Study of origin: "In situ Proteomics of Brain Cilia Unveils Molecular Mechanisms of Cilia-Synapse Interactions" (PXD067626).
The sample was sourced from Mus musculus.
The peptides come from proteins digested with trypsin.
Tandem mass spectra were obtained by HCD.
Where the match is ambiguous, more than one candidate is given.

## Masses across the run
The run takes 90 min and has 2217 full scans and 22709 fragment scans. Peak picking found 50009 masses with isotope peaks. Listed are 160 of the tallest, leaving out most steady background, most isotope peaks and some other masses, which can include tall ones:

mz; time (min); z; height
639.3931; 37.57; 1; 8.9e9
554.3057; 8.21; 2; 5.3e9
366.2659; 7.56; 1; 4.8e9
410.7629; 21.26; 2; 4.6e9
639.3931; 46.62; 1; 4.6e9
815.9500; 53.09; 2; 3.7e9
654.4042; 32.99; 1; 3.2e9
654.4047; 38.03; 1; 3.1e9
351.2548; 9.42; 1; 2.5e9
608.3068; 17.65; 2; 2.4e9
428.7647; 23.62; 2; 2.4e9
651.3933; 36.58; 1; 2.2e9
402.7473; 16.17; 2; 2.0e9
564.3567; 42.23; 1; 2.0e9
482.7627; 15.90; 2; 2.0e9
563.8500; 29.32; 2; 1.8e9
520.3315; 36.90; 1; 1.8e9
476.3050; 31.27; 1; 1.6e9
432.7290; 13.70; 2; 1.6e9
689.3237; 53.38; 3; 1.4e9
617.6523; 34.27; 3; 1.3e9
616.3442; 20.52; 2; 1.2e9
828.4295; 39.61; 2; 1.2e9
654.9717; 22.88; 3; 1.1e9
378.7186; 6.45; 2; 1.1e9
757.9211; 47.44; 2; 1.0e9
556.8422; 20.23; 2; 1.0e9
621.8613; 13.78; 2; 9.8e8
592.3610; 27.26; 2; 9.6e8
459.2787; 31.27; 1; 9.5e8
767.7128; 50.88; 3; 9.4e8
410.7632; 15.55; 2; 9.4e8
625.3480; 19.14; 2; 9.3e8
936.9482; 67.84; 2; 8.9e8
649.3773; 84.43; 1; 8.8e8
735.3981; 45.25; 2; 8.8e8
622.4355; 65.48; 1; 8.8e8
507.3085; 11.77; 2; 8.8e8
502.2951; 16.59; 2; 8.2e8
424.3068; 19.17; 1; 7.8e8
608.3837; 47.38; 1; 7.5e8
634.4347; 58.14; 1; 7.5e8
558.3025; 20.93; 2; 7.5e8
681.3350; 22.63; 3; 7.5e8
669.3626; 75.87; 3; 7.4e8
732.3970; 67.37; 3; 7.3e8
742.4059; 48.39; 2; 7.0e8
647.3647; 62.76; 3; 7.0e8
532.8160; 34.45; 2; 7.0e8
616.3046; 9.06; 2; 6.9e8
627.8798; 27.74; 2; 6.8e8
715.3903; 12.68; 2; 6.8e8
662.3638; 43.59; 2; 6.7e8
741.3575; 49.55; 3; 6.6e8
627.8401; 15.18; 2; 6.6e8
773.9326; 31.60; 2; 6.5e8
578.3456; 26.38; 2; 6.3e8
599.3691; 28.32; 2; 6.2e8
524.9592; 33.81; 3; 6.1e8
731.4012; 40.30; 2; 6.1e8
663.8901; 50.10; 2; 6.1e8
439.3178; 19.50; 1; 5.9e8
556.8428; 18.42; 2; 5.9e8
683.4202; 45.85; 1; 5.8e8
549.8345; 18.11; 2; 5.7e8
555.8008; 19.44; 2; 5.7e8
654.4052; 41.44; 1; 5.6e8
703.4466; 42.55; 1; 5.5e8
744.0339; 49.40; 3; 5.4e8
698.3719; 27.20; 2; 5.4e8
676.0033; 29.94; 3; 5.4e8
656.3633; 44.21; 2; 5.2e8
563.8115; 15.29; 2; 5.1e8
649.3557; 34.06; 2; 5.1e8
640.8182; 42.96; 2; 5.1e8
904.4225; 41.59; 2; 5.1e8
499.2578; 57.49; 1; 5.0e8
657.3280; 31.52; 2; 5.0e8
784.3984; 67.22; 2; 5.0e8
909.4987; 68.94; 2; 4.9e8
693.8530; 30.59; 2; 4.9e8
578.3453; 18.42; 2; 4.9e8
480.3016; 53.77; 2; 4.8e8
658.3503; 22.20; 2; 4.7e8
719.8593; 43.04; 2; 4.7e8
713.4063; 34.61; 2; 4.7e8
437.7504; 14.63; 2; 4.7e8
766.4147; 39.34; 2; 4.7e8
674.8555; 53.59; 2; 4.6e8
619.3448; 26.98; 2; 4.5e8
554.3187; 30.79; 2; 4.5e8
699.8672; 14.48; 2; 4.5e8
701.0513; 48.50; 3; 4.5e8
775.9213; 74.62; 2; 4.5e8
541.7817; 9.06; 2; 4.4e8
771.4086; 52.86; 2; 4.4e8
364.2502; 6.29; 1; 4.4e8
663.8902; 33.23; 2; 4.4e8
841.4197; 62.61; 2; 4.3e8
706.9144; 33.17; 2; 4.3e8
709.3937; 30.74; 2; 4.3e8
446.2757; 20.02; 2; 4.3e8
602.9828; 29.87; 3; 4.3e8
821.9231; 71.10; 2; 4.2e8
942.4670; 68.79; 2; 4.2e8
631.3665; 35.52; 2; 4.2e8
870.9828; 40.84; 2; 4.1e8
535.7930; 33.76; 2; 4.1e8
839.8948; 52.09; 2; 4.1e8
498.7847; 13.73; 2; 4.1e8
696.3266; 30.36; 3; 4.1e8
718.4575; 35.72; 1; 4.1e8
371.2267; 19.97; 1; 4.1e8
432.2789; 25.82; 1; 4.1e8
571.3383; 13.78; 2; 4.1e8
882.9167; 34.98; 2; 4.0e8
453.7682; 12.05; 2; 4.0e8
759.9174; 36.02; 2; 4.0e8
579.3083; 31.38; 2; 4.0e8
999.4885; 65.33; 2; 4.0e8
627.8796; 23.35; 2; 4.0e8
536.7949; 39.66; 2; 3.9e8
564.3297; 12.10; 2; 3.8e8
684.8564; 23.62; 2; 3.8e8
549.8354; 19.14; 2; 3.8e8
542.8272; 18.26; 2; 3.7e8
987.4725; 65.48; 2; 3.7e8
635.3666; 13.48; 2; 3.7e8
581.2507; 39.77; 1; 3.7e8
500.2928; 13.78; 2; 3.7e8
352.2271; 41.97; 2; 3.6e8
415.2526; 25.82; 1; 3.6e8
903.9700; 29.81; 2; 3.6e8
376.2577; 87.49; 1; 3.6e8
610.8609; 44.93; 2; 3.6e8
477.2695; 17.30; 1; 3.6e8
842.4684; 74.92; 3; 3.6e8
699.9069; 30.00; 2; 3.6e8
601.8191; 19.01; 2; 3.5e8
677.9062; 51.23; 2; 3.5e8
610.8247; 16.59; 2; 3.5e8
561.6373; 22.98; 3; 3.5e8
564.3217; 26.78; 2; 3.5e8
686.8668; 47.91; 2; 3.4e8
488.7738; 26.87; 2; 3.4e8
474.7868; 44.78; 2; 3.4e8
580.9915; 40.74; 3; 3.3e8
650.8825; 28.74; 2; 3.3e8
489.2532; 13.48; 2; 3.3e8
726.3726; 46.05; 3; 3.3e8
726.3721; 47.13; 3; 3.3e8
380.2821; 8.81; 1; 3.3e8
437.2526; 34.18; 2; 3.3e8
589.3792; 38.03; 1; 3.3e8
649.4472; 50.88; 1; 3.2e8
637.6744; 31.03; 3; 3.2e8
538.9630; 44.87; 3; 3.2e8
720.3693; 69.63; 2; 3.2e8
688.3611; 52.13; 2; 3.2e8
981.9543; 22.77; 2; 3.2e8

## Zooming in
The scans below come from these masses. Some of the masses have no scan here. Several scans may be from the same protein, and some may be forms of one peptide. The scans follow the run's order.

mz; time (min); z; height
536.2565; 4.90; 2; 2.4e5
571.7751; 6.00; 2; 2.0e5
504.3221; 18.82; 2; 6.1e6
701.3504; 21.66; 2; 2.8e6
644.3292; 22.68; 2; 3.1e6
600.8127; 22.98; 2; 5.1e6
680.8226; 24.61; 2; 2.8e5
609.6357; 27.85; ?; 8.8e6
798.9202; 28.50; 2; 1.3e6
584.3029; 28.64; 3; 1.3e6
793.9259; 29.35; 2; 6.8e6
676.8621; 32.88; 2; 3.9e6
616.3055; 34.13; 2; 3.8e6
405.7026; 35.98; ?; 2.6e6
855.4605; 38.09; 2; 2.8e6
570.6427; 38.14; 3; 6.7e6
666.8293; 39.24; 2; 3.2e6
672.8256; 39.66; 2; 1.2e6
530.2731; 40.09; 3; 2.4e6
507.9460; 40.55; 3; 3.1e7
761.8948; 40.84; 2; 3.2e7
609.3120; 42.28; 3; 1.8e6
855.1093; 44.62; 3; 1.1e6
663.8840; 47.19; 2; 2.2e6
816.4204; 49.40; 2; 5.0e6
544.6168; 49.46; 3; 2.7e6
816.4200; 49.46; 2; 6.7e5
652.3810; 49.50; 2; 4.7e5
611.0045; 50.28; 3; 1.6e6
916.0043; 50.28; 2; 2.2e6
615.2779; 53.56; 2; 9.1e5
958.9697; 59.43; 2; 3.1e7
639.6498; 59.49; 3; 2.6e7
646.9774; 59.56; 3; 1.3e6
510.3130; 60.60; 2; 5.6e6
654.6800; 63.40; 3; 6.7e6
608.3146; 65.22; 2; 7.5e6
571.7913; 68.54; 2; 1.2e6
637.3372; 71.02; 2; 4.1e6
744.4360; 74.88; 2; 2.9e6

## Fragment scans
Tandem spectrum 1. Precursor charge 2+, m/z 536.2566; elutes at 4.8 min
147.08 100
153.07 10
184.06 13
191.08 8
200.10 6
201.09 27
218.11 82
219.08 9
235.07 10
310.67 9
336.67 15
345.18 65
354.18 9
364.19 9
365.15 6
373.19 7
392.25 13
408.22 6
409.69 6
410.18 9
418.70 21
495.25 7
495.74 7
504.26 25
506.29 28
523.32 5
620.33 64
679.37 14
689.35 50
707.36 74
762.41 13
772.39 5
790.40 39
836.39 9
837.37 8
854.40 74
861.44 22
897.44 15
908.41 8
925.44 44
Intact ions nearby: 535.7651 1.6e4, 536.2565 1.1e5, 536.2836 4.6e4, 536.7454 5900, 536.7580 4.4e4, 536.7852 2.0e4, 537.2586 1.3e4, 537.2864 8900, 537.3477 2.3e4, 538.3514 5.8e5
Suggested sequence: [TMTpro]-SNNSM[Oxidation]AQ
Match confidence: confident
Peak identities: 147.08 -> y1, 218.11 -> y2, 365.15 -> y3, 392.25 -> b1, 506.29 -> b2, 620.33 -> b3, 707.36 -> b4, 854.40 -> b5, 925.44 -> b6, 200.10 -> y2-H2O, 201.09 -> y2-NH3, 689.35 -> b4-H2O, 790.40 -> b5-CH4SO, 836.39 -> b5-H2O, 837.37 -> b5-NH3, 861.44 -> b6-CH4SO, 908.41 -> b6-NH3, 679.37 -> a4, 897.44 -> a6, 504.26 -> precursor-CH4SO 2+, 191.08 -> internal-M[Oxidation]A-CO, 219.08 -> internal-M[Oxidation]A, 235.07 -> internal-SM[Oxidation]

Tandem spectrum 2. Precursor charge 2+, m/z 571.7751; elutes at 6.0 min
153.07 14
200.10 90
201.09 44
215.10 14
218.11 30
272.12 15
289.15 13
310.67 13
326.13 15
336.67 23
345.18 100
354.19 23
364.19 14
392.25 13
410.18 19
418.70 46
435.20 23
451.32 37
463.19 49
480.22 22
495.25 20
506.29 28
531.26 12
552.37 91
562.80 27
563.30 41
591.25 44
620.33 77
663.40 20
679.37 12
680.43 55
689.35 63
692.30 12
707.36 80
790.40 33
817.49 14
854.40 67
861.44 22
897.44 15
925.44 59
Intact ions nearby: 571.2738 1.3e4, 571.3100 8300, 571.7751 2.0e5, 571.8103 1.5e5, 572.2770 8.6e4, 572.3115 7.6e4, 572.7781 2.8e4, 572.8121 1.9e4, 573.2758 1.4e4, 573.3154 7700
Against scan 1, this peptide measures about 71.04 Da heavier. Shared peaks include that scan's b1, b2, b3, b4, b5 and b6. Moved by the same mass: scan 1's y1 to 218.11 (y2 here), y2 to 289.15 (y3 here).
Suggested sequence: [TMTpro]-SNNSM[Oxidation]AQA
Match confidence: confident
Peak identities: 218.11 -> y2, 289.15 -> y3, 392.25 -> b1, 506.29 -> b2, 620.33 -> b3, 707.36 -> b4, 854.40 -> b5, 925.44 -> b6, 200.10 -> y2-H2O, 201.09 -> y2-NH3, 272.12 -> y3-NH3, 689.35 -> b4-H2O, 790.40 -> b5-CH4SO, 861.44 -> b6-CH4SO, 679.37 -> a4, 897.44 -> a6

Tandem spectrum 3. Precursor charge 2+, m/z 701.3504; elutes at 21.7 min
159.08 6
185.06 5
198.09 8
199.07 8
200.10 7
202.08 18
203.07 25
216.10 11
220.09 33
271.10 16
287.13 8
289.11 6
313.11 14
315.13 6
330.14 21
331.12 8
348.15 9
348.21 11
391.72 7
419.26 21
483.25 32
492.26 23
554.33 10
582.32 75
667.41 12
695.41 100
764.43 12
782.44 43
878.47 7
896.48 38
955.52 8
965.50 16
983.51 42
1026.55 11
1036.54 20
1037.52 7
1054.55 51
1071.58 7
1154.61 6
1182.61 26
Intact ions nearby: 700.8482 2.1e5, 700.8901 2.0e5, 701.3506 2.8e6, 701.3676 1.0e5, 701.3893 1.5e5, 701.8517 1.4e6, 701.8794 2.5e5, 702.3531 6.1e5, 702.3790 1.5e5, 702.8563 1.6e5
Suggested sequence: [TMTpro]-NYISNSAQSN
Match confidence: confident
Peak identities: 220.09 -> y2, 348.15 -> y3, 419.26 -> b1, 582.32 -> b2, 695.41 -> b3, 782.44 -> b4, 896.48 -> b5, 983.51 -> b6, 1054.55 -> b7, 1182.61 -> b8, 202.08 -> y2-H2O, 203.07 -> y2-NH3, 330.14 -> y3-H2O, 331.12 -> y3-NH3, 764.43 -> b4-H2O, 878.47 -> b5-H2O, 965.50 -> b6-H2O, 1036.54 -> b7-H2O, 1037.52 -> b7-NH3, 554.33 -> a2, 667.41 -> a3, 955.52 -> a6, 1026.55 -> a7, 1154.61 -> a8, 159.08 -> internal-SA, 198.09 -> internal-QS-H2O, 200.10 -> internal-AQ, 216.10 -> internal-QS, 271.10 -> internal-SNS-H2O, 287.13 -> internal-SAQ, 289.11 -> internal-SNS

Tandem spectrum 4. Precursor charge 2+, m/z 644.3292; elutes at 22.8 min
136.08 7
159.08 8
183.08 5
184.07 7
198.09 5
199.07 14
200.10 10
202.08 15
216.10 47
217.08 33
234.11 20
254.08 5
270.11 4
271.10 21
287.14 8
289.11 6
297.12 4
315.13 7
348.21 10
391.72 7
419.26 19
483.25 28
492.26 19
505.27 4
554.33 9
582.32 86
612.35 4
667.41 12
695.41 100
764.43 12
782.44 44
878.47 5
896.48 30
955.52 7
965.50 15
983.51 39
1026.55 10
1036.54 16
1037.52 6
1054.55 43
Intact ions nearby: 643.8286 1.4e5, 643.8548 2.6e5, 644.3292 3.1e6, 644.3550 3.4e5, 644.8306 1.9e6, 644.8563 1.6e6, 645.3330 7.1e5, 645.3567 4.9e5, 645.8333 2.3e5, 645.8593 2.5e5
Relative to scan 3, the neutral mass is about 114.04 Da lighter. Recurring here: that scan's b1, b2, b3, b4, b5, b6 and b7. Moved by the same mass: scan 3's y3 to 234.11 (y2 here).
Suggested sequence: [TMTpro]-NYISNSAQS
Match confidence: confident
Peak identities: 234.11 -> y2, 419.26 -> b1, 582.32 -> b2, 695.41 -> b3, 782.44 -> b4, 896.48 -> b5, 983.51 -> b6, 1054.55 -> b7, 216.10 -> y2-H2O, 217.08 -> y2-NH3, 287.14 -> y3-H2O, 764.43 -> b4-H2O, 878.47 -> b5-H2O, 965.50 -> b6-H2O, 1036.54 -> b7-H2O, 1037.52 -> b7-NH3, 554.33 -> a2, 667.41 -> a3, 955.52 -> a6, 1026.55 -> a7, 159.08 -> internal-SA, 184.07 -> internal-SN-H2O, 200.10 -> internal-AQ, 202.08 -> internal-SN, 271.10 -> internal-SNS-H2O, 289.11 -> internal-SNS, 136.08 -> imm. Y

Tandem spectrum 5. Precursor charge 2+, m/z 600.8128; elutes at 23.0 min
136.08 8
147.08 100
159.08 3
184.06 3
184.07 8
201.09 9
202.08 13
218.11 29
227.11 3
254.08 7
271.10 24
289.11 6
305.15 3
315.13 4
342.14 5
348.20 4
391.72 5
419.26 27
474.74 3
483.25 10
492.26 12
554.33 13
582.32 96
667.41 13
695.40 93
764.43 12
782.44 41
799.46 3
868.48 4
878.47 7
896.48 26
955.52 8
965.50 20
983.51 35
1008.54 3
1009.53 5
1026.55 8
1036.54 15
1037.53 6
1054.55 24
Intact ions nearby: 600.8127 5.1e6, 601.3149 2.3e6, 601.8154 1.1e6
Relative to scan 4, the neutral mass is about 87.03 Da lighter. The peaks in common include that scan's b1, b2, b3, b4, b5, b6 and b7. Moved by the same mass: scan 4's y2 to 147.08 (y1 here).
Suggested sequence: [TMTpro]-NYISNSAQ
Match confidence: confident
Peak identities: 147.08 -> y1, 218.11 -> y2, 305.15 -> y3, 419.26 -> b1, 582.32 -> b2, 695.40 -> b3, 782.44 -> b4, 896.48 -> b5, 983.51 -> b6, 1054.55 -> b7, 201.09 -> y2-NH3, 764.43 -> b4-H2O, 878.47 -> b5-H2O, 965.50 -> b6-H2O, 1036.54 -> b7-H2O, 1037.53 -> b7-NH3, 554.33 -> a2, 667.41 -> a3, 868.48 -> a5, 955.52 -> a6, 1026.55 -> a7, 159.08 -> internal-SA, 184.07 -> internal-SN-H2O, 202.08 -> internal-SN, 271.10 -> internal-SNS-H2O, 289.11 -> internal-SNS, 136.08 -> imm. Y

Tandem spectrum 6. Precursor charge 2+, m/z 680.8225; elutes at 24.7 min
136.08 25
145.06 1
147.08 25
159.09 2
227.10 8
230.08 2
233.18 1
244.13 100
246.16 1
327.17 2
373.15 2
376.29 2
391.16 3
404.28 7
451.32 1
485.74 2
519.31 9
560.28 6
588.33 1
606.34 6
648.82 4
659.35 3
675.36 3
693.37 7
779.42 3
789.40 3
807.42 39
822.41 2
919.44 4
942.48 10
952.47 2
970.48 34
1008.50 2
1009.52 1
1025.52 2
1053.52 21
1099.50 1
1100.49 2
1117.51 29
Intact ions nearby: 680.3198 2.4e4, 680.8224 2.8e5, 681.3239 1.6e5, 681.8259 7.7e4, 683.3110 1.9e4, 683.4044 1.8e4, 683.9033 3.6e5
Suggested sequence: [TMTpro]-VDSSNYM[Oxidation]PQ
Match confidence: confident
Peak identities: 147.08 -> y1, 244.13 -> y2, 391.16 -> y3, 404.28 -> b1, 519.31 -> b2, 606.34 -> b3, 693.37 -> b4, 807.42 -> b5, 970.48 -> b6, 1117.51 -> b7, 227.10 -> y2-NH3, 327.17 -> y3-CH4SO, 373.15 -> y3-H2O, 588.33 -> b3-H2O, 675.36 -> b4-H2O, 789.40 -> b5-H2O, 952.47 -> b6-H2O, 1053.52 -> b7-CH4SO, 1099.50 -> b7-H2O, 1100.49 -> b7-NH3, 376.29 -> a1, 779.42 -> a5, 942.48 -> a6, 648.82 -> precursor-CH4SO 2+, 136.08 -> imm. Y

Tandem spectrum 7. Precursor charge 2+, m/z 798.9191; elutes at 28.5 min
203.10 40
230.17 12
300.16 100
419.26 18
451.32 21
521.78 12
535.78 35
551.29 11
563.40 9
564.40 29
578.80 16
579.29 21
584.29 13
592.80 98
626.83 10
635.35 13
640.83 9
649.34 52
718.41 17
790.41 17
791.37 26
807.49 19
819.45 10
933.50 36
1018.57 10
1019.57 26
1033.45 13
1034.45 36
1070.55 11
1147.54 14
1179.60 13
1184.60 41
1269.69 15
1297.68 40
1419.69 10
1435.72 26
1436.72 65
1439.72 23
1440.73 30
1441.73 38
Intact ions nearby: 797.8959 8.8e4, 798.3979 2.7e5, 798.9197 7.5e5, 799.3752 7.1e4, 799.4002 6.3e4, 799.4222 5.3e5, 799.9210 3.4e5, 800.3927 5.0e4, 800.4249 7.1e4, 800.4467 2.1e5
Suggested sequence: [TMTpro]-GNIETNHNLPPS
Match confidence: confident
Peak identities: 203.10 -> y2, 300.16 -> y3, 718.41 -> b4, 819.45 -> b5, 933.50 -> b6, 1070.55 -> b7, 535.78 -> b7 2+, 1184.60 -> b8, 592.80 -> b8 2+, 1297.68 -> b9, 649.34 -> b9 2+, 584.29 -> b8-NH3 2+, 640.83 -> b9-NH3 2+, 1269.69 -> a9, 790.41 -> precursor-NH3 2+

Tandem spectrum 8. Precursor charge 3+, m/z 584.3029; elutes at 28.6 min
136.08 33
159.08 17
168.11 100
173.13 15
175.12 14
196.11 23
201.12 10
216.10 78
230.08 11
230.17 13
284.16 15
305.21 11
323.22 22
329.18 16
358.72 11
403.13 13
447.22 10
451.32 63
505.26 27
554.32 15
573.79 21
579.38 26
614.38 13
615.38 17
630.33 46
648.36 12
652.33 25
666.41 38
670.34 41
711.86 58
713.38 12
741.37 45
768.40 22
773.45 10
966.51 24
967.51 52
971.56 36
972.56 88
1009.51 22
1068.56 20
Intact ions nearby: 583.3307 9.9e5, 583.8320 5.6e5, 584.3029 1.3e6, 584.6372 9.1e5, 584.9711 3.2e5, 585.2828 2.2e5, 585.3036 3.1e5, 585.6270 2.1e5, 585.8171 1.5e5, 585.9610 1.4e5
Suggested sequence: TNIYLDEEGHQK[TMTpro]
Match confidence: confident
Peak identities: 451.32 -> y1, 579.38 -> y2, 358.72 -> y3 2+, 773.45 -> y4, 573.79 -> y7 2+, 630.33 -> y8 2+, 711.86 -> y9 2+, 768.40 -> y10 2+, 216.10 -> b2, 329.18 -> b3, 136.08 -> imm. Y, 305.21 -> tag ion

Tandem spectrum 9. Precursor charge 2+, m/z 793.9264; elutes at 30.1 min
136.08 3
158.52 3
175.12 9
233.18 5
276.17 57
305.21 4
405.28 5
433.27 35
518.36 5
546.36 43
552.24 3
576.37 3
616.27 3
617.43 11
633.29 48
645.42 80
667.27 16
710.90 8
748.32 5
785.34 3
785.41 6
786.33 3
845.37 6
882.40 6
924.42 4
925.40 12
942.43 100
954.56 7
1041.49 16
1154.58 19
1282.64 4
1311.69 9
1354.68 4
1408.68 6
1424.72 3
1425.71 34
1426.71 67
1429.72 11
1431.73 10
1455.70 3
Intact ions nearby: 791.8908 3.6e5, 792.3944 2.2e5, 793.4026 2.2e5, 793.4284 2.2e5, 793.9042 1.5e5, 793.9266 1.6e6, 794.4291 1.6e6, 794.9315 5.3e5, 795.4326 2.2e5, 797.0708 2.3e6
Suggested sequence: [TMTpro]-QLVPPDNQDTR
Match confidence: confident
Peak identities: 175.12 -> y1, 276.17 -> y2, 633.29 -> y5, 748.32 -> y6, 845.37 -> y7, 942.43 -> y8, 1041.49 -> y9, 1154.58 -> y10, 433.27 -> b1, 546.36 -> b2, 645.42 -> b3, 954.56 -> b6, 1311.69 -> b9, 616.27 -> y5-NH3, 924.42 -> y8-H2O, 925.40 -> y8-NH3, 405.28 -> a1, 518.36 -> a2, 617.43 -> a3, 785.41 -> precursor-NH3 2+, 552.24 -> internal-PPDNQ, 667.27 -> internal-PPDNQD, 305.21 -> tag ion

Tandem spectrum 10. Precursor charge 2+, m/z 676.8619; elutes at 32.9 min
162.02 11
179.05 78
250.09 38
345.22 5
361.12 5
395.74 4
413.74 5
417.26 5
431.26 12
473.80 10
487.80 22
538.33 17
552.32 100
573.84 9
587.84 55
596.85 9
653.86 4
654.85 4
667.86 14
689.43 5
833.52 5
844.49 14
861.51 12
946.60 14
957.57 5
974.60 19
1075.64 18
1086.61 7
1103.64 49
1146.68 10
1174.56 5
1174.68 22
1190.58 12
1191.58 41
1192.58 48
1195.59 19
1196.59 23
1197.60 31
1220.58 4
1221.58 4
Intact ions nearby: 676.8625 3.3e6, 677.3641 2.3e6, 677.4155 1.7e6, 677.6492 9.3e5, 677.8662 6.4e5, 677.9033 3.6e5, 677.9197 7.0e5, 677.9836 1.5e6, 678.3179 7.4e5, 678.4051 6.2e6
Suggested sequence: [TMTpro]-RVETALEAC[Carbamidomethyl]
Match confidence: confident
Peak identities: 179.05 -> y1, 250.09 -> y2, 689.43 -> b3, 395.74 -> b4 2+, 861.51 -> b5, 431.26 -> b5 2+, 974.60 -> b6, 487.80 -> b6 2+, 1103.64 -> b7, 552.32 -> b7 2+, 1174.68 -> b8, 587.84 -> b8 2+, 361.12 -> y3-H2O, 844.49 -> b5-NH3, 957.57 -> b6-NH3, 1086.61 -> b7-NH3, 833.52 -> a5, 946.60 -> a6, 1075.64 -> a7, 1146.68 -> a8, 667.86 -> precursor-H2O 2+

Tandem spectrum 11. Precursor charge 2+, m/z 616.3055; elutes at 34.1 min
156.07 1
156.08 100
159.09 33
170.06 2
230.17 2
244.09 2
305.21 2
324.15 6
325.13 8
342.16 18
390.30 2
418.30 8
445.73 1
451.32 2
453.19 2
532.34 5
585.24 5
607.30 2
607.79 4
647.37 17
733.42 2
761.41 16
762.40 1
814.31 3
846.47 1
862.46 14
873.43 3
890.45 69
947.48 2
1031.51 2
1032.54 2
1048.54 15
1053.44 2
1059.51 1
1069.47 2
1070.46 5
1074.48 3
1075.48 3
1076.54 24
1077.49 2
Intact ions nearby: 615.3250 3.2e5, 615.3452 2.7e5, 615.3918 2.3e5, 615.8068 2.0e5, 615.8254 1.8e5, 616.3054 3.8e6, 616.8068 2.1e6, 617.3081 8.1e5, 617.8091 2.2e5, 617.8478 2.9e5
Suggested sequence: [TMTpro]-LNDNEWH
Match confidence: confident
Peak identities: 156.08 -> y1, 342.16 -> y2, 585.24 -> y4, 814.31 -> y6, 418.30 -> b1, 532.34 -> b2, 647.37 -> b3, 761.41 -> b4, 890.45 -> b5, 1076.54 -> b6, 324.15 -> y2-H2O, 453.19 -> y3-H2O, 873.43 -> b5-NH3, 1059.51 -> b6-NH3, 390.30 -> a1, 733.42 -> a4, 862.46 -> a5, 1048.54 -> a6, 607.30 -> precursor-H2O 2+, 607.79 -> precursor-NH3 2+, 244.09 -> internal-NE, 159.09 -> imm. W, 305.21 -> tag ion

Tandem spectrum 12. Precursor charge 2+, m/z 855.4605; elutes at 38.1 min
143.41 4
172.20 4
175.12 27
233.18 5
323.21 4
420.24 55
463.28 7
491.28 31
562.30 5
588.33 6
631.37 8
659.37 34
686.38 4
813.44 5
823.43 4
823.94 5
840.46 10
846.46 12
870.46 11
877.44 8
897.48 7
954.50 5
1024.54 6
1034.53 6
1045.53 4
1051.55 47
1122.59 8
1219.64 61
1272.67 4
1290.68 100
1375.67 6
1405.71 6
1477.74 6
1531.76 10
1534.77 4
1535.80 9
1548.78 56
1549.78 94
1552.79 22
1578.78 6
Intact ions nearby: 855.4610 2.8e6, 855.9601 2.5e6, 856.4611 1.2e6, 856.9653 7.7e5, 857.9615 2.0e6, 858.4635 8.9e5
Suggested sequence: [TMTpro]-DAPAPGGPGPVLSDR
Match confidence: confident
Peak identities: 175.12 -> y1, 686.38 -> y6, 840.46 -> y8, 897.48 -> y9, 954.50 -> y10, 1051.55 -> y11, 1122.59 -> y12, 1219.64 -> y13, 1290.68 -> y14, 420.24 -> b1, 491.28 -> b2, 588.33 -> b3, 659.37 -> b4, 813.44 -> b6, 870.46 -> b7, 1024.54 -> b9, 1535.80 -> b14, 823.43 -> y8-NH3, 1034.53 -> y11-NH3, 1272.67 -> y14-H2O, 463.28 -> a2, 631.37 -> a4, 846.46 -> precursor-H2O 2+

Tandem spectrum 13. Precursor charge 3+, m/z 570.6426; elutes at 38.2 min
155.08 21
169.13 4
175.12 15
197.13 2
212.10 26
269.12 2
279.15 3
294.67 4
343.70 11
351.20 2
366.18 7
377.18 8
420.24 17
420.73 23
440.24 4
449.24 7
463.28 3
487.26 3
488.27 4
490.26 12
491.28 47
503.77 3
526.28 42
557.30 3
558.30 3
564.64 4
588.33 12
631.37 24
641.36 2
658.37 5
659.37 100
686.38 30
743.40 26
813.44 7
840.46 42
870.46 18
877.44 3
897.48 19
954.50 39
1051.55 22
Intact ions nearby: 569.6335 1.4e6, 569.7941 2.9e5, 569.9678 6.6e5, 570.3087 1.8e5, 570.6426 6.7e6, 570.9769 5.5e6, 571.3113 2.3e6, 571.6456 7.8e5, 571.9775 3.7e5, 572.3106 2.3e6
The same neutral mass as scan 12, at another charge and at about the same time. Shared peaks include that scan's b6, b7, y1, y6, y8, y9, y10 and y11.
Suggested sequence: [TMTpro]-DAPAPGGPGPVLSDR
Match confidence: confident
Peak identities: 175.12 -> y1, 377.18 -> y3, 490.26 -> y4, 686.38 -> y6, 343.70 -> y6 2+, 743.40 -> y7, 840.46 -> y8, 420.73 -> y8 2+, 897.48 -> y9, 449.24 -> y9 2+, 954.50 -> y10, 1051.55 -> y11, 526.28 -> y11 2+, 420.24 -> b1, 491.28 -> b2, 588.33 -> b3, 659.37 -> b4, 813.44 -> b6, 870.46 -> b7, 440.24 -> y9-H2O 2+, 641.36 -> b4-H2O, 463.28 -> a2, 631.37 -> a4, 564.64 -> precursor-H2O 3+, 155.08 -> internal-PG, 169.13 -> internal-PV-CO, 197.13 -> internal-PV, 212.10 -> internal-PGG, 269.12 -> internal-GGPG, 351.20 -> internal-PGPV, 366.18 -> internal-PGGPG

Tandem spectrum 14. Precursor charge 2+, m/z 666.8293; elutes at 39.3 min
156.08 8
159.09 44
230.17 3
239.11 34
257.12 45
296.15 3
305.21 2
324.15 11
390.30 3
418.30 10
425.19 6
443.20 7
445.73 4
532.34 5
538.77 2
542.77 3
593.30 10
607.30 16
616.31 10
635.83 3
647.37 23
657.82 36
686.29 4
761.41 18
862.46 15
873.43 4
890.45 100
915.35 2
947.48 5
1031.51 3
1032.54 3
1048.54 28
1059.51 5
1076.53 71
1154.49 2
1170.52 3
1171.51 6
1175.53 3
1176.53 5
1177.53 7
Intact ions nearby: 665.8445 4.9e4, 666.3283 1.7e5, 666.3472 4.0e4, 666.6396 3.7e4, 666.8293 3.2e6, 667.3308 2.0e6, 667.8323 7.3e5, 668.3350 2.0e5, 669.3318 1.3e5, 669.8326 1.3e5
Against scan 11, this peptide measures about 101.05 Da heavier. The peaks in common include that scan's b1, b2, b3, b4, b5 and b6. Moved by the same mass: that scan's y1 to 257.12 (y2 here), y2 to 443.20 (y3 here), y4 to 686.29 (y5 here), y6 to 915.35 (y7 here).
Suggested sequence: [TMTpro]-LNDNEWHT
Match confidence: confident
Peak identities: 257.12 -> y2, 443.20 -> y3, 686.29 -> y5, 915.35 -> y7, 418.30 -> b1, 532.34 -> b2, 647.37 -> b3, 761.41 -> b4, 890.45 -> b5, 1076.53 -> b6, 607.30 -> b7 2+, 239.11 -> y2-H2O, 425.19 -> y3-H2O, 873.43 -> b5-NH3, 1059.51 -> b6-NH3, 390.30 -> a1, 862.46 -> a5, 1048.54 -> a6, 657.82 -> precursor-H2O 2+, 296.15 -> internal-WH-CO, 324.15 -> internal-WH, 159.09 -> imm. W, 305.21 -> tag ion

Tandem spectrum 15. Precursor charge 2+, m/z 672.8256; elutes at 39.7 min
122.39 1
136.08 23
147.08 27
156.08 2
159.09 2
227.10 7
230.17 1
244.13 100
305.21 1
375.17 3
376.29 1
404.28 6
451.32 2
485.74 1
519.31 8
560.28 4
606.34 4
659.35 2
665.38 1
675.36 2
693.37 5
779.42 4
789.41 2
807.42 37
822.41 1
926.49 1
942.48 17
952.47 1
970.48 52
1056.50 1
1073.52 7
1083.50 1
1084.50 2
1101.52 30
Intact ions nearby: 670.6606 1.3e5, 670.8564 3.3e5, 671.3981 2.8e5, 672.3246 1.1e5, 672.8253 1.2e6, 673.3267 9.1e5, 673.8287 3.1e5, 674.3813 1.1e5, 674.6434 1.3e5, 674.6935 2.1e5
Compared with scan 6, the neutral mass is about 15.99 Da lighter. Recurring here: scan 6's b1, b2, b3, b4, b5, b6, y1 and y2. Moved by the same mass: scan 6's b7 to 1101.52, y3 to 375.17.
Suggested sequence: [TMTpro]-VDSSNYMPQ
Match confidence: confident
Peak identities: 147.08 -> y1, 244.13 -> y2, 375.17 -> y3, 404.28 -> b1, 519.31 -> b2, 606.34 -> b3, 693.37 -> b4, 807.42 -> b5, 970.48 -> b6, 1101.52 -> b7, 227.10 -> y2-NH3, 675.36 -> b4-H2O, 789.41 -> b5-H2O, 952.47 -> b6-H2O, 1083.50 -> b7-H2O, 1084.50 -> b7-NH3, 376.29 -> a1, 665.38 -> a4, 779.42 -> a5, 942.48 -> a6, 1073.52 -> a7, 136.08 -> imm. Y, 305.21 -> tag ion

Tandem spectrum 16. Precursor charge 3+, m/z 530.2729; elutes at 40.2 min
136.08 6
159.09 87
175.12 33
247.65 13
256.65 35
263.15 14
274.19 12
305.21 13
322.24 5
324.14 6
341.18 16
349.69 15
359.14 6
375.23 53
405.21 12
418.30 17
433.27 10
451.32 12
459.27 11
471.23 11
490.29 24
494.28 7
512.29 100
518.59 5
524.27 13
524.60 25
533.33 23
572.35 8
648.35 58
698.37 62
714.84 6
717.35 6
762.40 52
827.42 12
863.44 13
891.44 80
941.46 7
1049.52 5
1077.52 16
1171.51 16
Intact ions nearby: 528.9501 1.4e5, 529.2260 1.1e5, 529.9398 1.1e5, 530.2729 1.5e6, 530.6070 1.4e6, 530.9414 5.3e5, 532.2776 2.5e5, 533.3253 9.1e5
Suggested sequence: [TMTpro]-LN[Deamidated]DNEWHTVR
Match confidence: confident
Peak identities: 175.12 -> y1, 274.19 -> y2, 375.23 -> y3, 512.29 -> y4, 256.65 -> y4 2+, 698.37 -> y5, 349.69 -> y5 2+, 827.42 -> y6, 941.46 -> y7, 471.23 -> y7 2+, 1171.51 -> y9, 418.30 -> b1, 533.33 -> b2, 648.35 -> b3, 762.40 -> b4, 891.44 -> b5, 1077.52 -> b6, 494.28 -> y4-H2O, 247.65 -> y4-H2O 2+, 341.18 -> y5-NH3 2+, 405.21 -> y6-H2O 2+, 863.44 -> a5, 1049.52 -> a6, 524.27 -> precursor-H2O 3+, 524.60 -> precursor-NH3 3+, 324.14 -> internal-WH, 159.09 -> imm. W, 305.21 -> tag ion

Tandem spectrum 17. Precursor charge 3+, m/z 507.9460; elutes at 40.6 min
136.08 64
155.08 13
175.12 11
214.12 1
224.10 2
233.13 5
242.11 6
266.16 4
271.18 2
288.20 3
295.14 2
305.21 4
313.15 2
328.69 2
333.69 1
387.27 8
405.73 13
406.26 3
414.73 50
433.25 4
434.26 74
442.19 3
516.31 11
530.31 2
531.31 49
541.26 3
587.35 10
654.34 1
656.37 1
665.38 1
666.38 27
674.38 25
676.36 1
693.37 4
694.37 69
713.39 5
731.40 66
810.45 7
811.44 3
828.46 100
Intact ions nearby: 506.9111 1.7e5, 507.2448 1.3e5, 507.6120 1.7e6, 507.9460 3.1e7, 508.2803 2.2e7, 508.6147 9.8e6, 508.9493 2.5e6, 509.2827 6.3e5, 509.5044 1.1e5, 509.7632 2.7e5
Suggested sequence: [TMTpro]-EPYPGSAEVIR
Match confidence: confident
Peak identities: 175.12 -> y1, 288.20 -> y2, 387.27 -> y3, 516.31 -> y4, 587.35 -> y5, 674.38 -> y6, 731.40 -> y7, 828.46 -> y8, 414.73 -> y8 2+, 434.26 -> b1, 531.31 -> b2, 694.37 -> b3, 271.18 -> y2-NH3, 656.37 -> y6-H2O, 328.69 -> y6-H2O 2+, 713.39 -> y7-H2O, 810.45 -> y8-H2O, 811.44 -> y8-NH3, 405.73 -> y8-H2O 2+, 676.36 -> b3-H2O, 406.26 -> a1, 666.38 -> a3, 155.08 -> internal-PG, 224.10 -> internal-PGS-H2O, 242.11 -> internal-PGS, 313.15 -> internal-PGSA, 442.19 -> internal-PGSAE, 541.26 -> internal-PGSAEV, 136.08 -> imm. Y, 305.21 -> tag ion

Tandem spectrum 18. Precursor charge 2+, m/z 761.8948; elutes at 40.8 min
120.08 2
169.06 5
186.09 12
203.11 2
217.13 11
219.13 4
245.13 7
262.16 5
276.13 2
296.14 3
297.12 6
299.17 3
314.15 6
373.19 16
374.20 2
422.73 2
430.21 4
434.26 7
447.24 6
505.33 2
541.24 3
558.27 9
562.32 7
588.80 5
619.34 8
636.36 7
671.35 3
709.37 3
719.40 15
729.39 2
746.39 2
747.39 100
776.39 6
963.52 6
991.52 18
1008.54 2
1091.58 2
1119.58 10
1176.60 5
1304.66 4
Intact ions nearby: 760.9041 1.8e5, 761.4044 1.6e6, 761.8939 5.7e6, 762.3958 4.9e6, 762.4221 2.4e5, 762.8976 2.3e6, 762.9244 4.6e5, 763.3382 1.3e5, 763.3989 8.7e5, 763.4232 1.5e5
Suggested sequence: [TMTpro]-EQGQPFQGQLS
Match confidence: confident
Peak identities: 219.13 -> y2, 776.39 -> y7, 434.26 -> b1, 562.32 -> b2, 619.34 -> b3, 747.39 -> b4, 991.52 -> b6, 1119.58 -> b7, 1176.60 -> b8, 1304.66 -> b9, 729.39 -> b4-H2O, 719.40 -> a4, 963.52 -> a6, 1091.58 -> a7, 186.09 -> internal-QG, 217.13 -> internal-PF-CO, 245.13 -> internal-PF, 276.13 -> internal-FQ, 299.17 -> internal-GQL, 314.15 -> internal-QGQ, 373.19 -> internal-QPF, 430.21 -> internal-GQPF, 558.27 -> internal-PFQGQ, 671.35 -> internal-PFQGQL, 120.08 -> imm. F

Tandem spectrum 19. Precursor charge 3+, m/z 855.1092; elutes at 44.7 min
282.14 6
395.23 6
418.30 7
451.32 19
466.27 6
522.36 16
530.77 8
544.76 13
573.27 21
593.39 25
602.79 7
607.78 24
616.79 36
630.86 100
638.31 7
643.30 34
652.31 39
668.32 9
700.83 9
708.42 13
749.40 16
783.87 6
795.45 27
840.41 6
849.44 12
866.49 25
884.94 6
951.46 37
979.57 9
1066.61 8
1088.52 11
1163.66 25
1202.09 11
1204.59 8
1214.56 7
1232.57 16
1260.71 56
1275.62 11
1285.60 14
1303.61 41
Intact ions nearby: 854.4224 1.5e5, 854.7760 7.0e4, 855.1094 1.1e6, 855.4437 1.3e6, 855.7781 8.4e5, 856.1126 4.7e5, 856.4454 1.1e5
Suggested sequence: [TMTpro]-ISEDSN[Deamidated]HGSAPPSLASDAAK[TMTpro]
Match confidence: confident
Peak identities: 451.32 -> y1, 522.36 -> y2, 593.39 -> y3, 708.42 -> y4, 795.45 -> y5, 866.49 -> y6, 979.57 -> y7, 1066.61 -> y8, 1163.66 -> y9, 1260.71 -> y10, 630.86 -> y10 2+, 418.30 -> b1, 749.40 -> b4, 951.46 -> b6, 1088.52 -> b7, 544.76 -> b7 2+, 573.27 -> b8 2+, 1232.57 -> b9, 616.79 -> b9 2+, 1303.61 -> b10, 652.31 -> b10 2+, 700.83 -> b11 2+, 884.94 -> b15 2+, 1214.56 -> b9-H2O, 607.78 -> b9-H2O 2+, 1285.60 -> b10-H2O, 643.30 -> b10-H2O 2+, 783.87 -> b13-H2O 2+, 840.41 -> b14-H2O 2+, 1275.62 -> a10, 849.44 -> precursor-NH3 3+, 282.14 -> internal-PPS, 395.23 -> internal-PPSL, 466.27 -> internal-PPSLA

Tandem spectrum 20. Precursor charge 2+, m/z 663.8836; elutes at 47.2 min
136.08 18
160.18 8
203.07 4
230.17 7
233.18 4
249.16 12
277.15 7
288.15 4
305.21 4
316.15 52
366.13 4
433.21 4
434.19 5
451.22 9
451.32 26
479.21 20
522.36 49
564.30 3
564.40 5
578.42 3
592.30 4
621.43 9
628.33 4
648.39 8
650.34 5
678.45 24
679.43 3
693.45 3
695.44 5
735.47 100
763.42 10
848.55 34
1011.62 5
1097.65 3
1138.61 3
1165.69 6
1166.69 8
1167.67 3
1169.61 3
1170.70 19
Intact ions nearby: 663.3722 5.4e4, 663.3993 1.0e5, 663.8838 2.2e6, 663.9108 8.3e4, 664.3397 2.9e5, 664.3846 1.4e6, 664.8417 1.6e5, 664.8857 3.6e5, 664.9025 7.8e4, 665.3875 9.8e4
Suggested sequence: SDLYIGGVAK[TMTpro]
Match confidence: confident
Peak identities: 451.32 -> y1, 522.36 -> y2, 621.43 -> y3, 678.45 -> y4, 735.47 -> y5, 848.55 -> y6, 1011.62 -> y7, 203.07 -> b2, 316.15 -> b3, 479.21 -> b4, 592.30 -> b5, 288.15 -> a3, 451.22 -> a4, 564.30 -> a5, 249.16 -> internal-LY-CO, 277.15 -> internal-LY, 136.08 -> imm. Y, 305.21 -> tag ion

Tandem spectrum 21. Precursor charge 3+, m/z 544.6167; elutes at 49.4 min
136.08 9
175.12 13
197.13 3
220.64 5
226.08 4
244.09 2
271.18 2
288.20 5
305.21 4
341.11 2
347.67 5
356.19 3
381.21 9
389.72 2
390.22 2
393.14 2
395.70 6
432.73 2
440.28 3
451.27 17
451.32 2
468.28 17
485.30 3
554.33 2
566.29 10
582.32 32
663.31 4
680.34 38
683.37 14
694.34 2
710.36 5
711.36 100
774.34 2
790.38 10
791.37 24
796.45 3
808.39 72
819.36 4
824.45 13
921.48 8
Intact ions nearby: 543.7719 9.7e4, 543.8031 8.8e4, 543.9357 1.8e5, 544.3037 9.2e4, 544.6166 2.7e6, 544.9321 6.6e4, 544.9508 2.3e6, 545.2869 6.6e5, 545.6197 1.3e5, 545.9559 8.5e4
Suggested sequence: [TMTpro]-YNEIQNDYLR
Match confidence: confident
Peak identities: 175.12 -> y1, 288.20 -> y2, 451.27 -> y3, 566.29 -> y4, 680.34 -> y5, 808.39 -> y6, 921.48 -> y7, 468.28 -> b1, 582.32 -> b2, 711.36 -> b3, 824.45 -> b4, 271.18 -> y2-NH3, 663.31 -> y5-NH3, 790.38 -> y6-H2O, 791.37 -> y6-NH3, 395.70 -> y6-H2O 2+, 694.34 -> b3-NH3, 440.28 -> a1, 554.33 -> a2, 683.37 -> a3, 796.45 -> a4, 226.08 -> internal-NE-H2O, 244.09 -> internal-NE, 393.14 -> internal-NDY, 136.08 -> imm. Y, 305.21 -> tag ion

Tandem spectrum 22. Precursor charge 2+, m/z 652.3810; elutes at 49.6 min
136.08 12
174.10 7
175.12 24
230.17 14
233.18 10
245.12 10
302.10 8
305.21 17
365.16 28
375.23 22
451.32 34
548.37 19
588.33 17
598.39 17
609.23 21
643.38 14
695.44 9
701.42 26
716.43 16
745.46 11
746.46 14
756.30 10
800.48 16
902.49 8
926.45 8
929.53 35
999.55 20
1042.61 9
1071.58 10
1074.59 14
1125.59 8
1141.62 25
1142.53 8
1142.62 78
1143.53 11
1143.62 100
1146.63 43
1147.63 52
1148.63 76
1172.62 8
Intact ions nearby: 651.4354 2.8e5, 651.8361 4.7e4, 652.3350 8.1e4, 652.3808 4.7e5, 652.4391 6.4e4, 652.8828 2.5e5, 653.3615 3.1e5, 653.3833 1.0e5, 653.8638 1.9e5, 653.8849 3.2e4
Suggested sequence: [TMTpro]-PGEIVEISR
Match confidence: confident
Peak identities: 175.12 -> y1, 375.23 -> y3, 716.43 -> y6, 902.49 -> y8, 588.33 -> b3, 701.42 -> b4, 800.48 -> b5, 929.53 -> b6, 1042.61 -> b7, 245.12 -> y2-NH3, 643.38 -> precursor-H2O 2+, 305.21 -> tag ion

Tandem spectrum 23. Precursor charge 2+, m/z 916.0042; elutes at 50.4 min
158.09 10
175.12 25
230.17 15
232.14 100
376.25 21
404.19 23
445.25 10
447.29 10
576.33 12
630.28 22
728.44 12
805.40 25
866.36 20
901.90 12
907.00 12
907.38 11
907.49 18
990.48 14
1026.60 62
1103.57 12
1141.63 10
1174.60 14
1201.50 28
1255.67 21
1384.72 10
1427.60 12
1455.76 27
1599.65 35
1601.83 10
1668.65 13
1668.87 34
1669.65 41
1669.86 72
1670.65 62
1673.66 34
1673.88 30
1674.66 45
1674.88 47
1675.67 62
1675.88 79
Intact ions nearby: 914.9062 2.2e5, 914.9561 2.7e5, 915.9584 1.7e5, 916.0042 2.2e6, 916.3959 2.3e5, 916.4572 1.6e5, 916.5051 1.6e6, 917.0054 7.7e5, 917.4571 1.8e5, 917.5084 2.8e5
Suggested sequence: [TMTpro]-AAENDANIAIVGNVR
Match confidence: confident
Peak identities: 175.12 -> y1, 445.25 -> y4, 728.44 -> y7, 1026.60 -> y10, 1141.63 -> y11, 1255.67 -> y12, 1384.72 -> y13, 1455.76 -> y14, 376.25 -> b1, 447.29 -> b2, 576.33 -> b3, 805.40 -> b5, 990.48 -> b7, 1103.57 -> b8, 1174.60 -> b9, 158.09 -> y1-NH3, 907.00 -> precursor-H2O 2+, 907.49 -> precursor-NH3 2+

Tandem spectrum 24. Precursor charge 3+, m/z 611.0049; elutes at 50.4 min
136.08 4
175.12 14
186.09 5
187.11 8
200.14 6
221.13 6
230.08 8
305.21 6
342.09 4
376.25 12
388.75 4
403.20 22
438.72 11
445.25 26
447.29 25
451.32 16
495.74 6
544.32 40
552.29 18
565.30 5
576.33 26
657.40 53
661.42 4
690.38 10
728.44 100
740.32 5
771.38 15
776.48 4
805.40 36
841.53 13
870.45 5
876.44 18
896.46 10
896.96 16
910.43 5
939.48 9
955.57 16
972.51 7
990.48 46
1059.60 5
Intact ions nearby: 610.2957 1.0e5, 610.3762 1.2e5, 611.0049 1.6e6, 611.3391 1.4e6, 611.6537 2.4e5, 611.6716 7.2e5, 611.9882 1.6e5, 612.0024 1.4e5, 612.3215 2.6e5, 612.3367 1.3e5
Same neutral mass as scan 23, in a different charge state and at about the same time. The peaks in common include that scan's b1, b2, b3, b5, b7, y1, y4 and y7.
Suggested sequence: [TMTpro]-AAENDANIAIVGNVR
Match confidence: confident
Peak identities: 175.12 -> y1, 445.25 -> y4, 544.32 -> y5, 657.40 -> y6, 728.44 -> y7, 841.53 -> y8, 955.57 -> y9, 376.25 -> b1, 447.29 -> b2, 576.33 -> b3, 690.38 -> b4, 805.40 -> b5, 876.44 -> b6, 990.48 -> b7, 186.09 -> internal-AN, 230.08 -> internal-ND, 305.21 -> tag ion

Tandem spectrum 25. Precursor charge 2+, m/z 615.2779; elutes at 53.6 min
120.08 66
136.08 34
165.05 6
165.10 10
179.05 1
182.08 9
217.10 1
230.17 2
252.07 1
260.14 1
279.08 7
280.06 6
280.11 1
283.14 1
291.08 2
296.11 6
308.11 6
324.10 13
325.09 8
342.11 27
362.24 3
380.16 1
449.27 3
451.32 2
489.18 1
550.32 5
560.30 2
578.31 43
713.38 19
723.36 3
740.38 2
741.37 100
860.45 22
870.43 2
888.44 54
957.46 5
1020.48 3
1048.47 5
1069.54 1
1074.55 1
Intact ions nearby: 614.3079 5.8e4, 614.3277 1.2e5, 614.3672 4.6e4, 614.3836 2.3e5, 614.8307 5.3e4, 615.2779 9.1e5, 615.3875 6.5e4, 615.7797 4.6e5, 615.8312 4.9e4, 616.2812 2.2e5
Suggested sequence: [TMTpro]-GSEYFC[Carbamidomethyl]Y
Match confidence: confident
Peak identities: 182.08 -> y1, 342.11 -> y2, 489.18 -> y3, 362.24 -> b1, 449.27 -> b2, 578.31 -> b3, 741.37 -> b4, 888.44 -> b5, 1048.47 -> b6, 324.10 -> y2-H2O, 560.30 -> b3-H2O, 723.36 -> b4-H2O, 870.43 -> b5-H2O, 550.32 -> a3, 713.38 -> a4, 860.45 -> a5, 1020.48 -> a6, 280.11 -> internal-FC[Carbamidomethyl]-CO, 308.11 -> internal-FC[Carbamidomethyl], 120.08 -> imm. F, 136.08 -> imm. Y

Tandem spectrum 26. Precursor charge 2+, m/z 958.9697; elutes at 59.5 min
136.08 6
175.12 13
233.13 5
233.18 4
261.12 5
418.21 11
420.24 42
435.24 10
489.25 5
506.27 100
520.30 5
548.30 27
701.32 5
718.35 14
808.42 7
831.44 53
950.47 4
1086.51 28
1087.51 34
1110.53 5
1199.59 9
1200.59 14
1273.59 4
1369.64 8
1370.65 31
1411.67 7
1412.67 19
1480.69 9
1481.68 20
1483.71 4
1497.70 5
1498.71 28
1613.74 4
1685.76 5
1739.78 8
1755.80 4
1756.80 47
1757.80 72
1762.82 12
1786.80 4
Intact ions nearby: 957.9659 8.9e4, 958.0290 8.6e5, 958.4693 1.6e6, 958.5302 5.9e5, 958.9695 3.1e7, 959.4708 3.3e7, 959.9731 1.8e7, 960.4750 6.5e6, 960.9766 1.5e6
Suggested sequence: [TMTpro]-DQPYYDIPDAPYR
Match confidence: confident
Peak identities: 175.12 -> y1, 435.24 -> y3, 506.27 -> y4, 718.35 -> y6, 831.44 -> y7, 1369.64 -> y11, 1497.70 -> y12, 420.24 -> b1, 548.30 -> b2, 808.42 -> b4, 1086.51 -> b6, 1199.59 -> b7, 1411.67 -> b9, 418.21 -> y3-NH3, 489.25 -> y4-NH3, 701.32 -> y6-NH3, 520.30 -> a2, 950.47 -> precursor-NH3 2+, 233.13 -> internal-PY-CO, 261.12 -> internal-PY, 136.08 -> imm. Y, 1087.51 -> b6 iso1, 1200.59 -> b7 iso1

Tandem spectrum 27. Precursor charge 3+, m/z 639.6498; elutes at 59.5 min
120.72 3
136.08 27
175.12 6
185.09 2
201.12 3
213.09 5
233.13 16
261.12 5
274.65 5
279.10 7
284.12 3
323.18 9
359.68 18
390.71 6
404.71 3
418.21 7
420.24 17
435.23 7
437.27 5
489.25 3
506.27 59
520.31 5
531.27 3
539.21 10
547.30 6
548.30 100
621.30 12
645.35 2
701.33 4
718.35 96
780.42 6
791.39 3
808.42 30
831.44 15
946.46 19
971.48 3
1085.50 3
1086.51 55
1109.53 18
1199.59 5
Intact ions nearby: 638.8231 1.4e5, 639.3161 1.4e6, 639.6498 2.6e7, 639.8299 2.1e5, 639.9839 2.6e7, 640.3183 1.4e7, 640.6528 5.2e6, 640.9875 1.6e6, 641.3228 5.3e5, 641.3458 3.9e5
The same neutral mass as scan 26, in a different charge state and at about the same time. Recurring here: that scan's b4, b6, b7, y1, y3, y4, y6 and y7.
Suggested sequence: [TMTpro]-DQPYYDIPDAPYR
Match confidence: confident
Peak identities: 175.12 -> y1, 435.23 -> y3, 506.27 -> y4, 621.30 -> y5, 718.35 -> y6, 359.68 -> y6 2+, 831.44 -> y7, 946.46 -> y8, 1109.53 -> y9, 420.24 -> b1, 548.30 -> b2, 645.35 -> b3, 808.42 -> b4, 971.48 -> b5, 1086.51 -> b6, 1199.59 -> b7, 418.21 -> y3-NH3, 489.25 -> y4-NH3, 701.33 -> y6-NH3, 531.27 -> b2-NH3, 791.39 -> b4-NH3, 520.31 -> a2, 780.42 -> a4, 185.09 -> internal-PD-CO, 213.09 -> internal-PD, 233.13 -> internal-PY-CO, 261.12 -> internal-PY, 279.10 -> internal-YD, 284.12 -> internal-PDA, 539.21 -> internal-PYYD, 136.08 -> imm. Y

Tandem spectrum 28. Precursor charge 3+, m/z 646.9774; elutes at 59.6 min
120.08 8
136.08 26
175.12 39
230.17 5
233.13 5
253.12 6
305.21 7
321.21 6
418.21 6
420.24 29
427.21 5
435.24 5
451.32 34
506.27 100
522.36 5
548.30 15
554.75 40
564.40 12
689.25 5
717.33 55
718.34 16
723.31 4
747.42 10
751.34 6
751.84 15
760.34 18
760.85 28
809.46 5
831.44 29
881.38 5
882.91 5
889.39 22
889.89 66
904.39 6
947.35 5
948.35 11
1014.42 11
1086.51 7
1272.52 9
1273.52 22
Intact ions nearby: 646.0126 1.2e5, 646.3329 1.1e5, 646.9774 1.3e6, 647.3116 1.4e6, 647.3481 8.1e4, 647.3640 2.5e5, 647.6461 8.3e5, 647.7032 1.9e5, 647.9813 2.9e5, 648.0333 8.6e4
Relative to scan 27, this peptide measures about 21.98 Da heavier. Recurring here: that scan's b1, b2, y1, y3, y4 and y7.
Suggested sequence: [TMTpro]-DQPYYDIPDAPYR and a sodium ion in place of a proton (+21.982 Da), position not fixed by the fragments
Match confidence: probable
Peak identities: 175.12 -> y1, 435.24 -> y3, 506.27 -> y4, 831.44 -> y7, 760.34 -> y12 2+, 420.24 -> b1, 548.30 -> b2, 418.21 -> y3-NH3, 751.34 -> y12-H2O 2+, 751.84 -> y12-NH3 2+, 136.08 -> imm. Y, 305.21 -> tag ion, 760.85 -> y12 2+ iso1

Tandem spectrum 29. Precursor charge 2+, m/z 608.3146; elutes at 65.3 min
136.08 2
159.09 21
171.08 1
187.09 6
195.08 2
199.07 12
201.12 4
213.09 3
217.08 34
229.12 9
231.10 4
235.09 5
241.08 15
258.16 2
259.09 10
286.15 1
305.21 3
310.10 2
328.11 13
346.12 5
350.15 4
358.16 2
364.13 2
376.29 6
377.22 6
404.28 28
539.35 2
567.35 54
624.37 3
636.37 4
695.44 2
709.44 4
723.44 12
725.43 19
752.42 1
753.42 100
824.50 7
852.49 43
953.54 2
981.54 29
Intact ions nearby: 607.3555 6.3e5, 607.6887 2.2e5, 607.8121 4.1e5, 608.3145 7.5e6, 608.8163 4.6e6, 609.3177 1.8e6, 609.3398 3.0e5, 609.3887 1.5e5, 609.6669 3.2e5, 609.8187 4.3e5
Suggested sequence: [TMTpro]-VYWVEES
Match confidence: probable
Peak identities: 235.09 -> y2, 364.13 -> y3, 404.28 -> b1, 567.35 -> b2, 753.42 -> b3, 852.49 -> b4, 981.54 -> b5, 217.08 -> y2-H2O, 346.12 -> y3-H2O, 376.29 -> a1, 539.35 -> a2, 725.43 -> a3, 824.50 -> a4, 953.54 -> a5, 201.12 -> internal-VE-CO, 229.12 -> internal-VE, 231.10 -> internal-EE-CO, 241.08 -> internal-EE-H2O, 258.16 -> internal-WV-CO, 259.09 -> internal-EE, 286.15 -> internal-WV, 350.15 -> internal-YW, 358.16 -> internal-VEE, 136.08 -> imm. Y, 159.09 -> imm. W, 305.21 -> tag ion

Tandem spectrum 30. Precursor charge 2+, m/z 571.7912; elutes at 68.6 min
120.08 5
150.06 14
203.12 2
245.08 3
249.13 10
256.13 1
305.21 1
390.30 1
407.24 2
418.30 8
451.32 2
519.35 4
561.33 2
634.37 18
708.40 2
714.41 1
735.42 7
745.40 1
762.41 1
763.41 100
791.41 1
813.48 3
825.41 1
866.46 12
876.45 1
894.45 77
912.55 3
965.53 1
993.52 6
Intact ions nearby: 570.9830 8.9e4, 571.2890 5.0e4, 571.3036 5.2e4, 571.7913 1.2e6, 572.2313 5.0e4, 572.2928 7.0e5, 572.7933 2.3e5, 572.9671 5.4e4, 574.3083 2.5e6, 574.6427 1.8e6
Suggested sequence: [TMTpro]-LTDEMVM
Match confidence: confident
Peak identities: 150.06 -> y1, 249.13 -> y2, 418.30 -> b1, 519.35 -> b2, 634.37 -> b3, 763.41 -> b4, 894.45 -> b5, 993.52 -> b6, 745.40 -> b4-H2O, 876.45 -> b5-H2O, 390.30 -> a1, 735.42 -> a4, 866.46 -> a5, 965.53 -> a6, 245.08 -> internal-DE, 305.21 -> tag ion

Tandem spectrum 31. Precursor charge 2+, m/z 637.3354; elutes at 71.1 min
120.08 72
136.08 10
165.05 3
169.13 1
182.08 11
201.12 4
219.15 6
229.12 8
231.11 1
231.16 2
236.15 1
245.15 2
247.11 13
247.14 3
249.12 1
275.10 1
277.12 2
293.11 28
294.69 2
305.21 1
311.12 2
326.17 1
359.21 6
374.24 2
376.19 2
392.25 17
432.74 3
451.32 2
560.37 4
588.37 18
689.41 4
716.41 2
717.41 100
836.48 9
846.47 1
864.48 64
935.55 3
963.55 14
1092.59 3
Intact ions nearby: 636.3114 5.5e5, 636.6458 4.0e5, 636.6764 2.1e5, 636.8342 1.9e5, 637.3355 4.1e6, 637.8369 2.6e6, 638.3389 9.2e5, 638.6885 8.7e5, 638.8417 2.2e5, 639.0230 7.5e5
Suggested sequence: [TMTpro]-SPVEFVEY
Match confidence: confident
Peak identities: 182.08 -> y1, 311.12 -> y2, 392.25 -> b1, 588.37 -> b3, 717.41 -> b4, 864.48 -> b5, 963.55 -> b6, 1092.59 -> b7, 293.11 -> y2-H2O, 846.47 -> b5-H2O, 560.37 -> a3, 689.41 -> a4, 836.48 -> a5, 935.55 -> a6, 201.12 -> internal-VE-CO, 219.15 -> internal-FV-CO, 229.12 -> internal-VE, 247.14 -> internal-FV, 249.12 -> internal-EF-CO, 277.12 -> internal-EF, 326.17 -> internal-PVE, 376.19 -> internal-VEF, 120.08 -> imm. F, 136.08 -> imm. Y, 305.21 -> tag ion

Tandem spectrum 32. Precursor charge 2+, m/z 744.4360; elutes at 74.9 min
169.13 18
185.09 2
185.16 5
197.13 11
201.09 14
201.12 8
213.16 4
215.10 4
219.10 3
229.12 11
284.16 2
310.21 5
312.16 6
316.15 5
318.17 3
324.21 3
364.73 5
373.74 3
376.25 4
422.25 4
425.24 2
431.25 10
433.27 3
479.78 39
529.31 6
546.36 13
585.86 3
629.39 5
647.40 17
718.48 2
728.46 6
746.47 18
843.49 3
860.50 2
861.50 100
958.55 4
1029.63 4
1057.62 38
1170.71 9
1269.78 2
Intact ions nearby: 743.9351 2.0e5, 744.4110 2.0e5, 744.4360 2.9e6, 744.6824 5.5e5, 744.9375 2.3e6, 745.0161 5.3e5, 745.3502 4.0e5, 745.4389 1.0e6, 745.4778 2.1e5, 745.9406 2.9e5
Suggested sequence: [TMTpro]-AGLTVDPVIVEA
Match confidence: confident
Peak identities: 219.10 -> y2, 318.17 -> y3, 431.25 -> y4, 376.25 -> b1, 433.27 -> b2, 546.36 -> b3, 647.40 -> b4, 746.47 -> b5, 861.50 -> b6, 958.55 -> b7, 1057.62 -> b8, 1170.71 -> b9, 1269.78 -> b10, 201.09 -> y2-H2O, 629.39 -> b4-H2O, 728.46 -> b5-H2O, 843.49 -> b6-H2O, 718.48 -> a5, 1029.63 -> a8, 169.13 -> internal-PV-CO, 185.16 -> internal-VI-CO, 197.13 -> internal-PV, 201.12 -> internal-TV, 213.16 -> internal-VI, 215.10 -> internal-VD, 229.12 -> internal-VE, 310.21 -> internal-PVI, 312.16 -> internal-VDP, 316.15 -> internal-TVD, 425.24 -> internal-DPVI

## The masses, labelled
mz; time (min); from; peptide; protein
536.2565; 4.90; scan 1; [TMTpro]-SNNSM[Oxidation]AQ; Chmp2a
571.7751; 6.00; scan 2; [TMTpro]-SNNSM[Oxidation]AQA; Chmp2a
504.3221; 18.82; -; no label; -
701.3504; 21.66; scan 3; [TMTpro]-NYISNSAQSN; Nrxn1 (or a close relative)
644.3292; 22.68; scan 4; [TMTpro]-NYISNSAQS; Nrxn1 (or a close relative)
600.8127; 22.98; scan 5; [TMTpro]-NYISNSAQ; Nrxn1 (or a close relative)
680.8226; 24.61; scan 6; [TMTpro]-VDSSNYM[Oxidation]PQ; Plcb1 (or a close relative)
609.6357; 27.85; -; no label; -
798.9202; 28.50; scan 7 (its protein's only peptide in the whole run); [TMTpro]-GNIETNHNLPPS; Idh3g (rests on one peptide)
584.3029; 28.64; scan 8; TNIYLDEEGHQK[TMTpro]; Pi4ka
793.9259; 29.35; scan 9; [TMTpro]-QLVPPDNQDTR; Pi4ka
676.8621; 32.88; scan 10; [TMTpro]-RVETALEAC[Carbamidomethyl]; Plcb1
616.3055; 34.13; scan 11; [TMTpro]-LNDNEWH; Nrxn1 (or a close relative)
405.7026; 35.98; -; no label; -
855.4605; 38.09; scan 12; [TMTpro]-DAPAPGGPGPVLSDR; Dennd4b
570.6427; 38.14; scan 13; [TMTpro]-DAPAPGGPGPVLSDR; Dennd4b
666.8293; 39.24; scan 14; [TMTpro]-LNDNEWHT; Nrxn1 (or a close relative)
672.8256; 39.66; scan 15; [TMTpro]-VDSSNYMPQ; Plcb1 (or a close relative)
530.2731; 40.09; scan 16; [TMTpro]-LN[Deamidated]DNEWHTVR; Nrxn1 (or a close relative)
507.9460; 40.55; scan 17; [TMTpro]-EPYPGSAEVIR; Nrxn1
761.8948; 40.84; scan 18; [TMTpro]-EQGQPFQGQLS; Nrxn1
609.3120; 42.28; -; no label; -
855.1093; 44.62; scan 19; [TMTpro]-ISEDSN[Deamidated]HGSAPPSLASDAAK[TMTpro]; Plcb1
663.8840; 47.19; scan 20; SDLYIGGVAK[TMTpro]; Nrxn1
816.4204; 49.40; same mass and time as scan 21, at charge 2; [TMTpro]-YNEIQNDYLR; Plcb1
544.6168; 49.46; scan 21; [TMTpro]-YNEIQNDYLR; Plcb1
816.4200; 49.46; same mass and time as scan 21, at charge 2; [TMTpro]-YNEIQNDYLR; Plcb1
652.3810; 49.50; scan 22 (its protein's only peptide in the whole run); [TMTpro]-PGEIVEISR; Ppat (rests on one peptide)
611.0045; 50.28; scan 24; [TMTpro]-AAENDANIAIVGNVR; Nrxn1
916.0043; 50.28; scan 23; [TMTpro]-AAENDANIAIVGNVR; Nrxn1
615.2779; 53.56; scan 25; [TMTpro]-GSEYFC[Carbamidomethyl]Y; Nrxn1
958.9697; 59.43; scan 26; [TMTpro]-DQPYYDIPDAPYR; Pi4ka
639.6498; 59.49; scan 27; [TMTpro]-DQPYYDIPDAPYR; Pi4ka
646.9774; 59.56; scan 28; [TMTpro]-DQPYYDIPDAPYR plus a sodium ion in place of a proton (+21.982 Da), site not determined; Pi4ka
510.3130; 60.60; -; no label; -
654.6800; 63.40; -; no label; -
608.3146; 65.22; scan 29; [TMTpro]-VYWVEES; Pi4ka
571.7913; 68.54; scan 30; [TMTpro]-LTDEMVM; Pi4ka
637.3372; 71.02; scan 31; [TMTpro]-SPVEFVEY; Plcb1
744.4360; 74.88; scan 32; [TMTpro]-AGLTVDPVIVEA; Pi4ka

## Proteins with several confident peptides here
- Scans 1 and 2: 2 peptides of Charged multivesicular body protein 2a (Chmp2a, Q9DB34). These scans cover residues 95-102 of its 222 residues.
- Scans 3, 4, 5, 11, 14, 16, 17, 18, 20, 23, 24 and 25: 11 peptides of Neurexin-1 (Nrxn1, Q9CS84). These scans cover residues 288-294, 811-820, 1031-1040, 1295-1305, 1318-1332, 1422-1432 and 1477-1486 of its 1514 residues. 6 of the peptides could also come from a close relative.
- Scans 6, 10, 15, 19, 21 and 31: 5 peptides of 1-phosphatidylinositol 4,5-bisphosphate phosphodiesterase beta-1 (Plcb1, Q9Z1B3). These scans cover residues 184-192, 582-589, 604-612, 952-961 and 1173-1192 of its 1216 residues. 1 of the peptides could also come from a close relative.
- Scans 8, 9, 26, 27, 28, 29, 30 and 32: 6 peptides of Phosphatidylinositol 4-kinase alpha (Pi4ka, E9Q3L2). These scans cover residues 113-119, 582-593, 1031-1043, 1428-1438, 1696-1707 and 1999-2005 of its 2105 residues.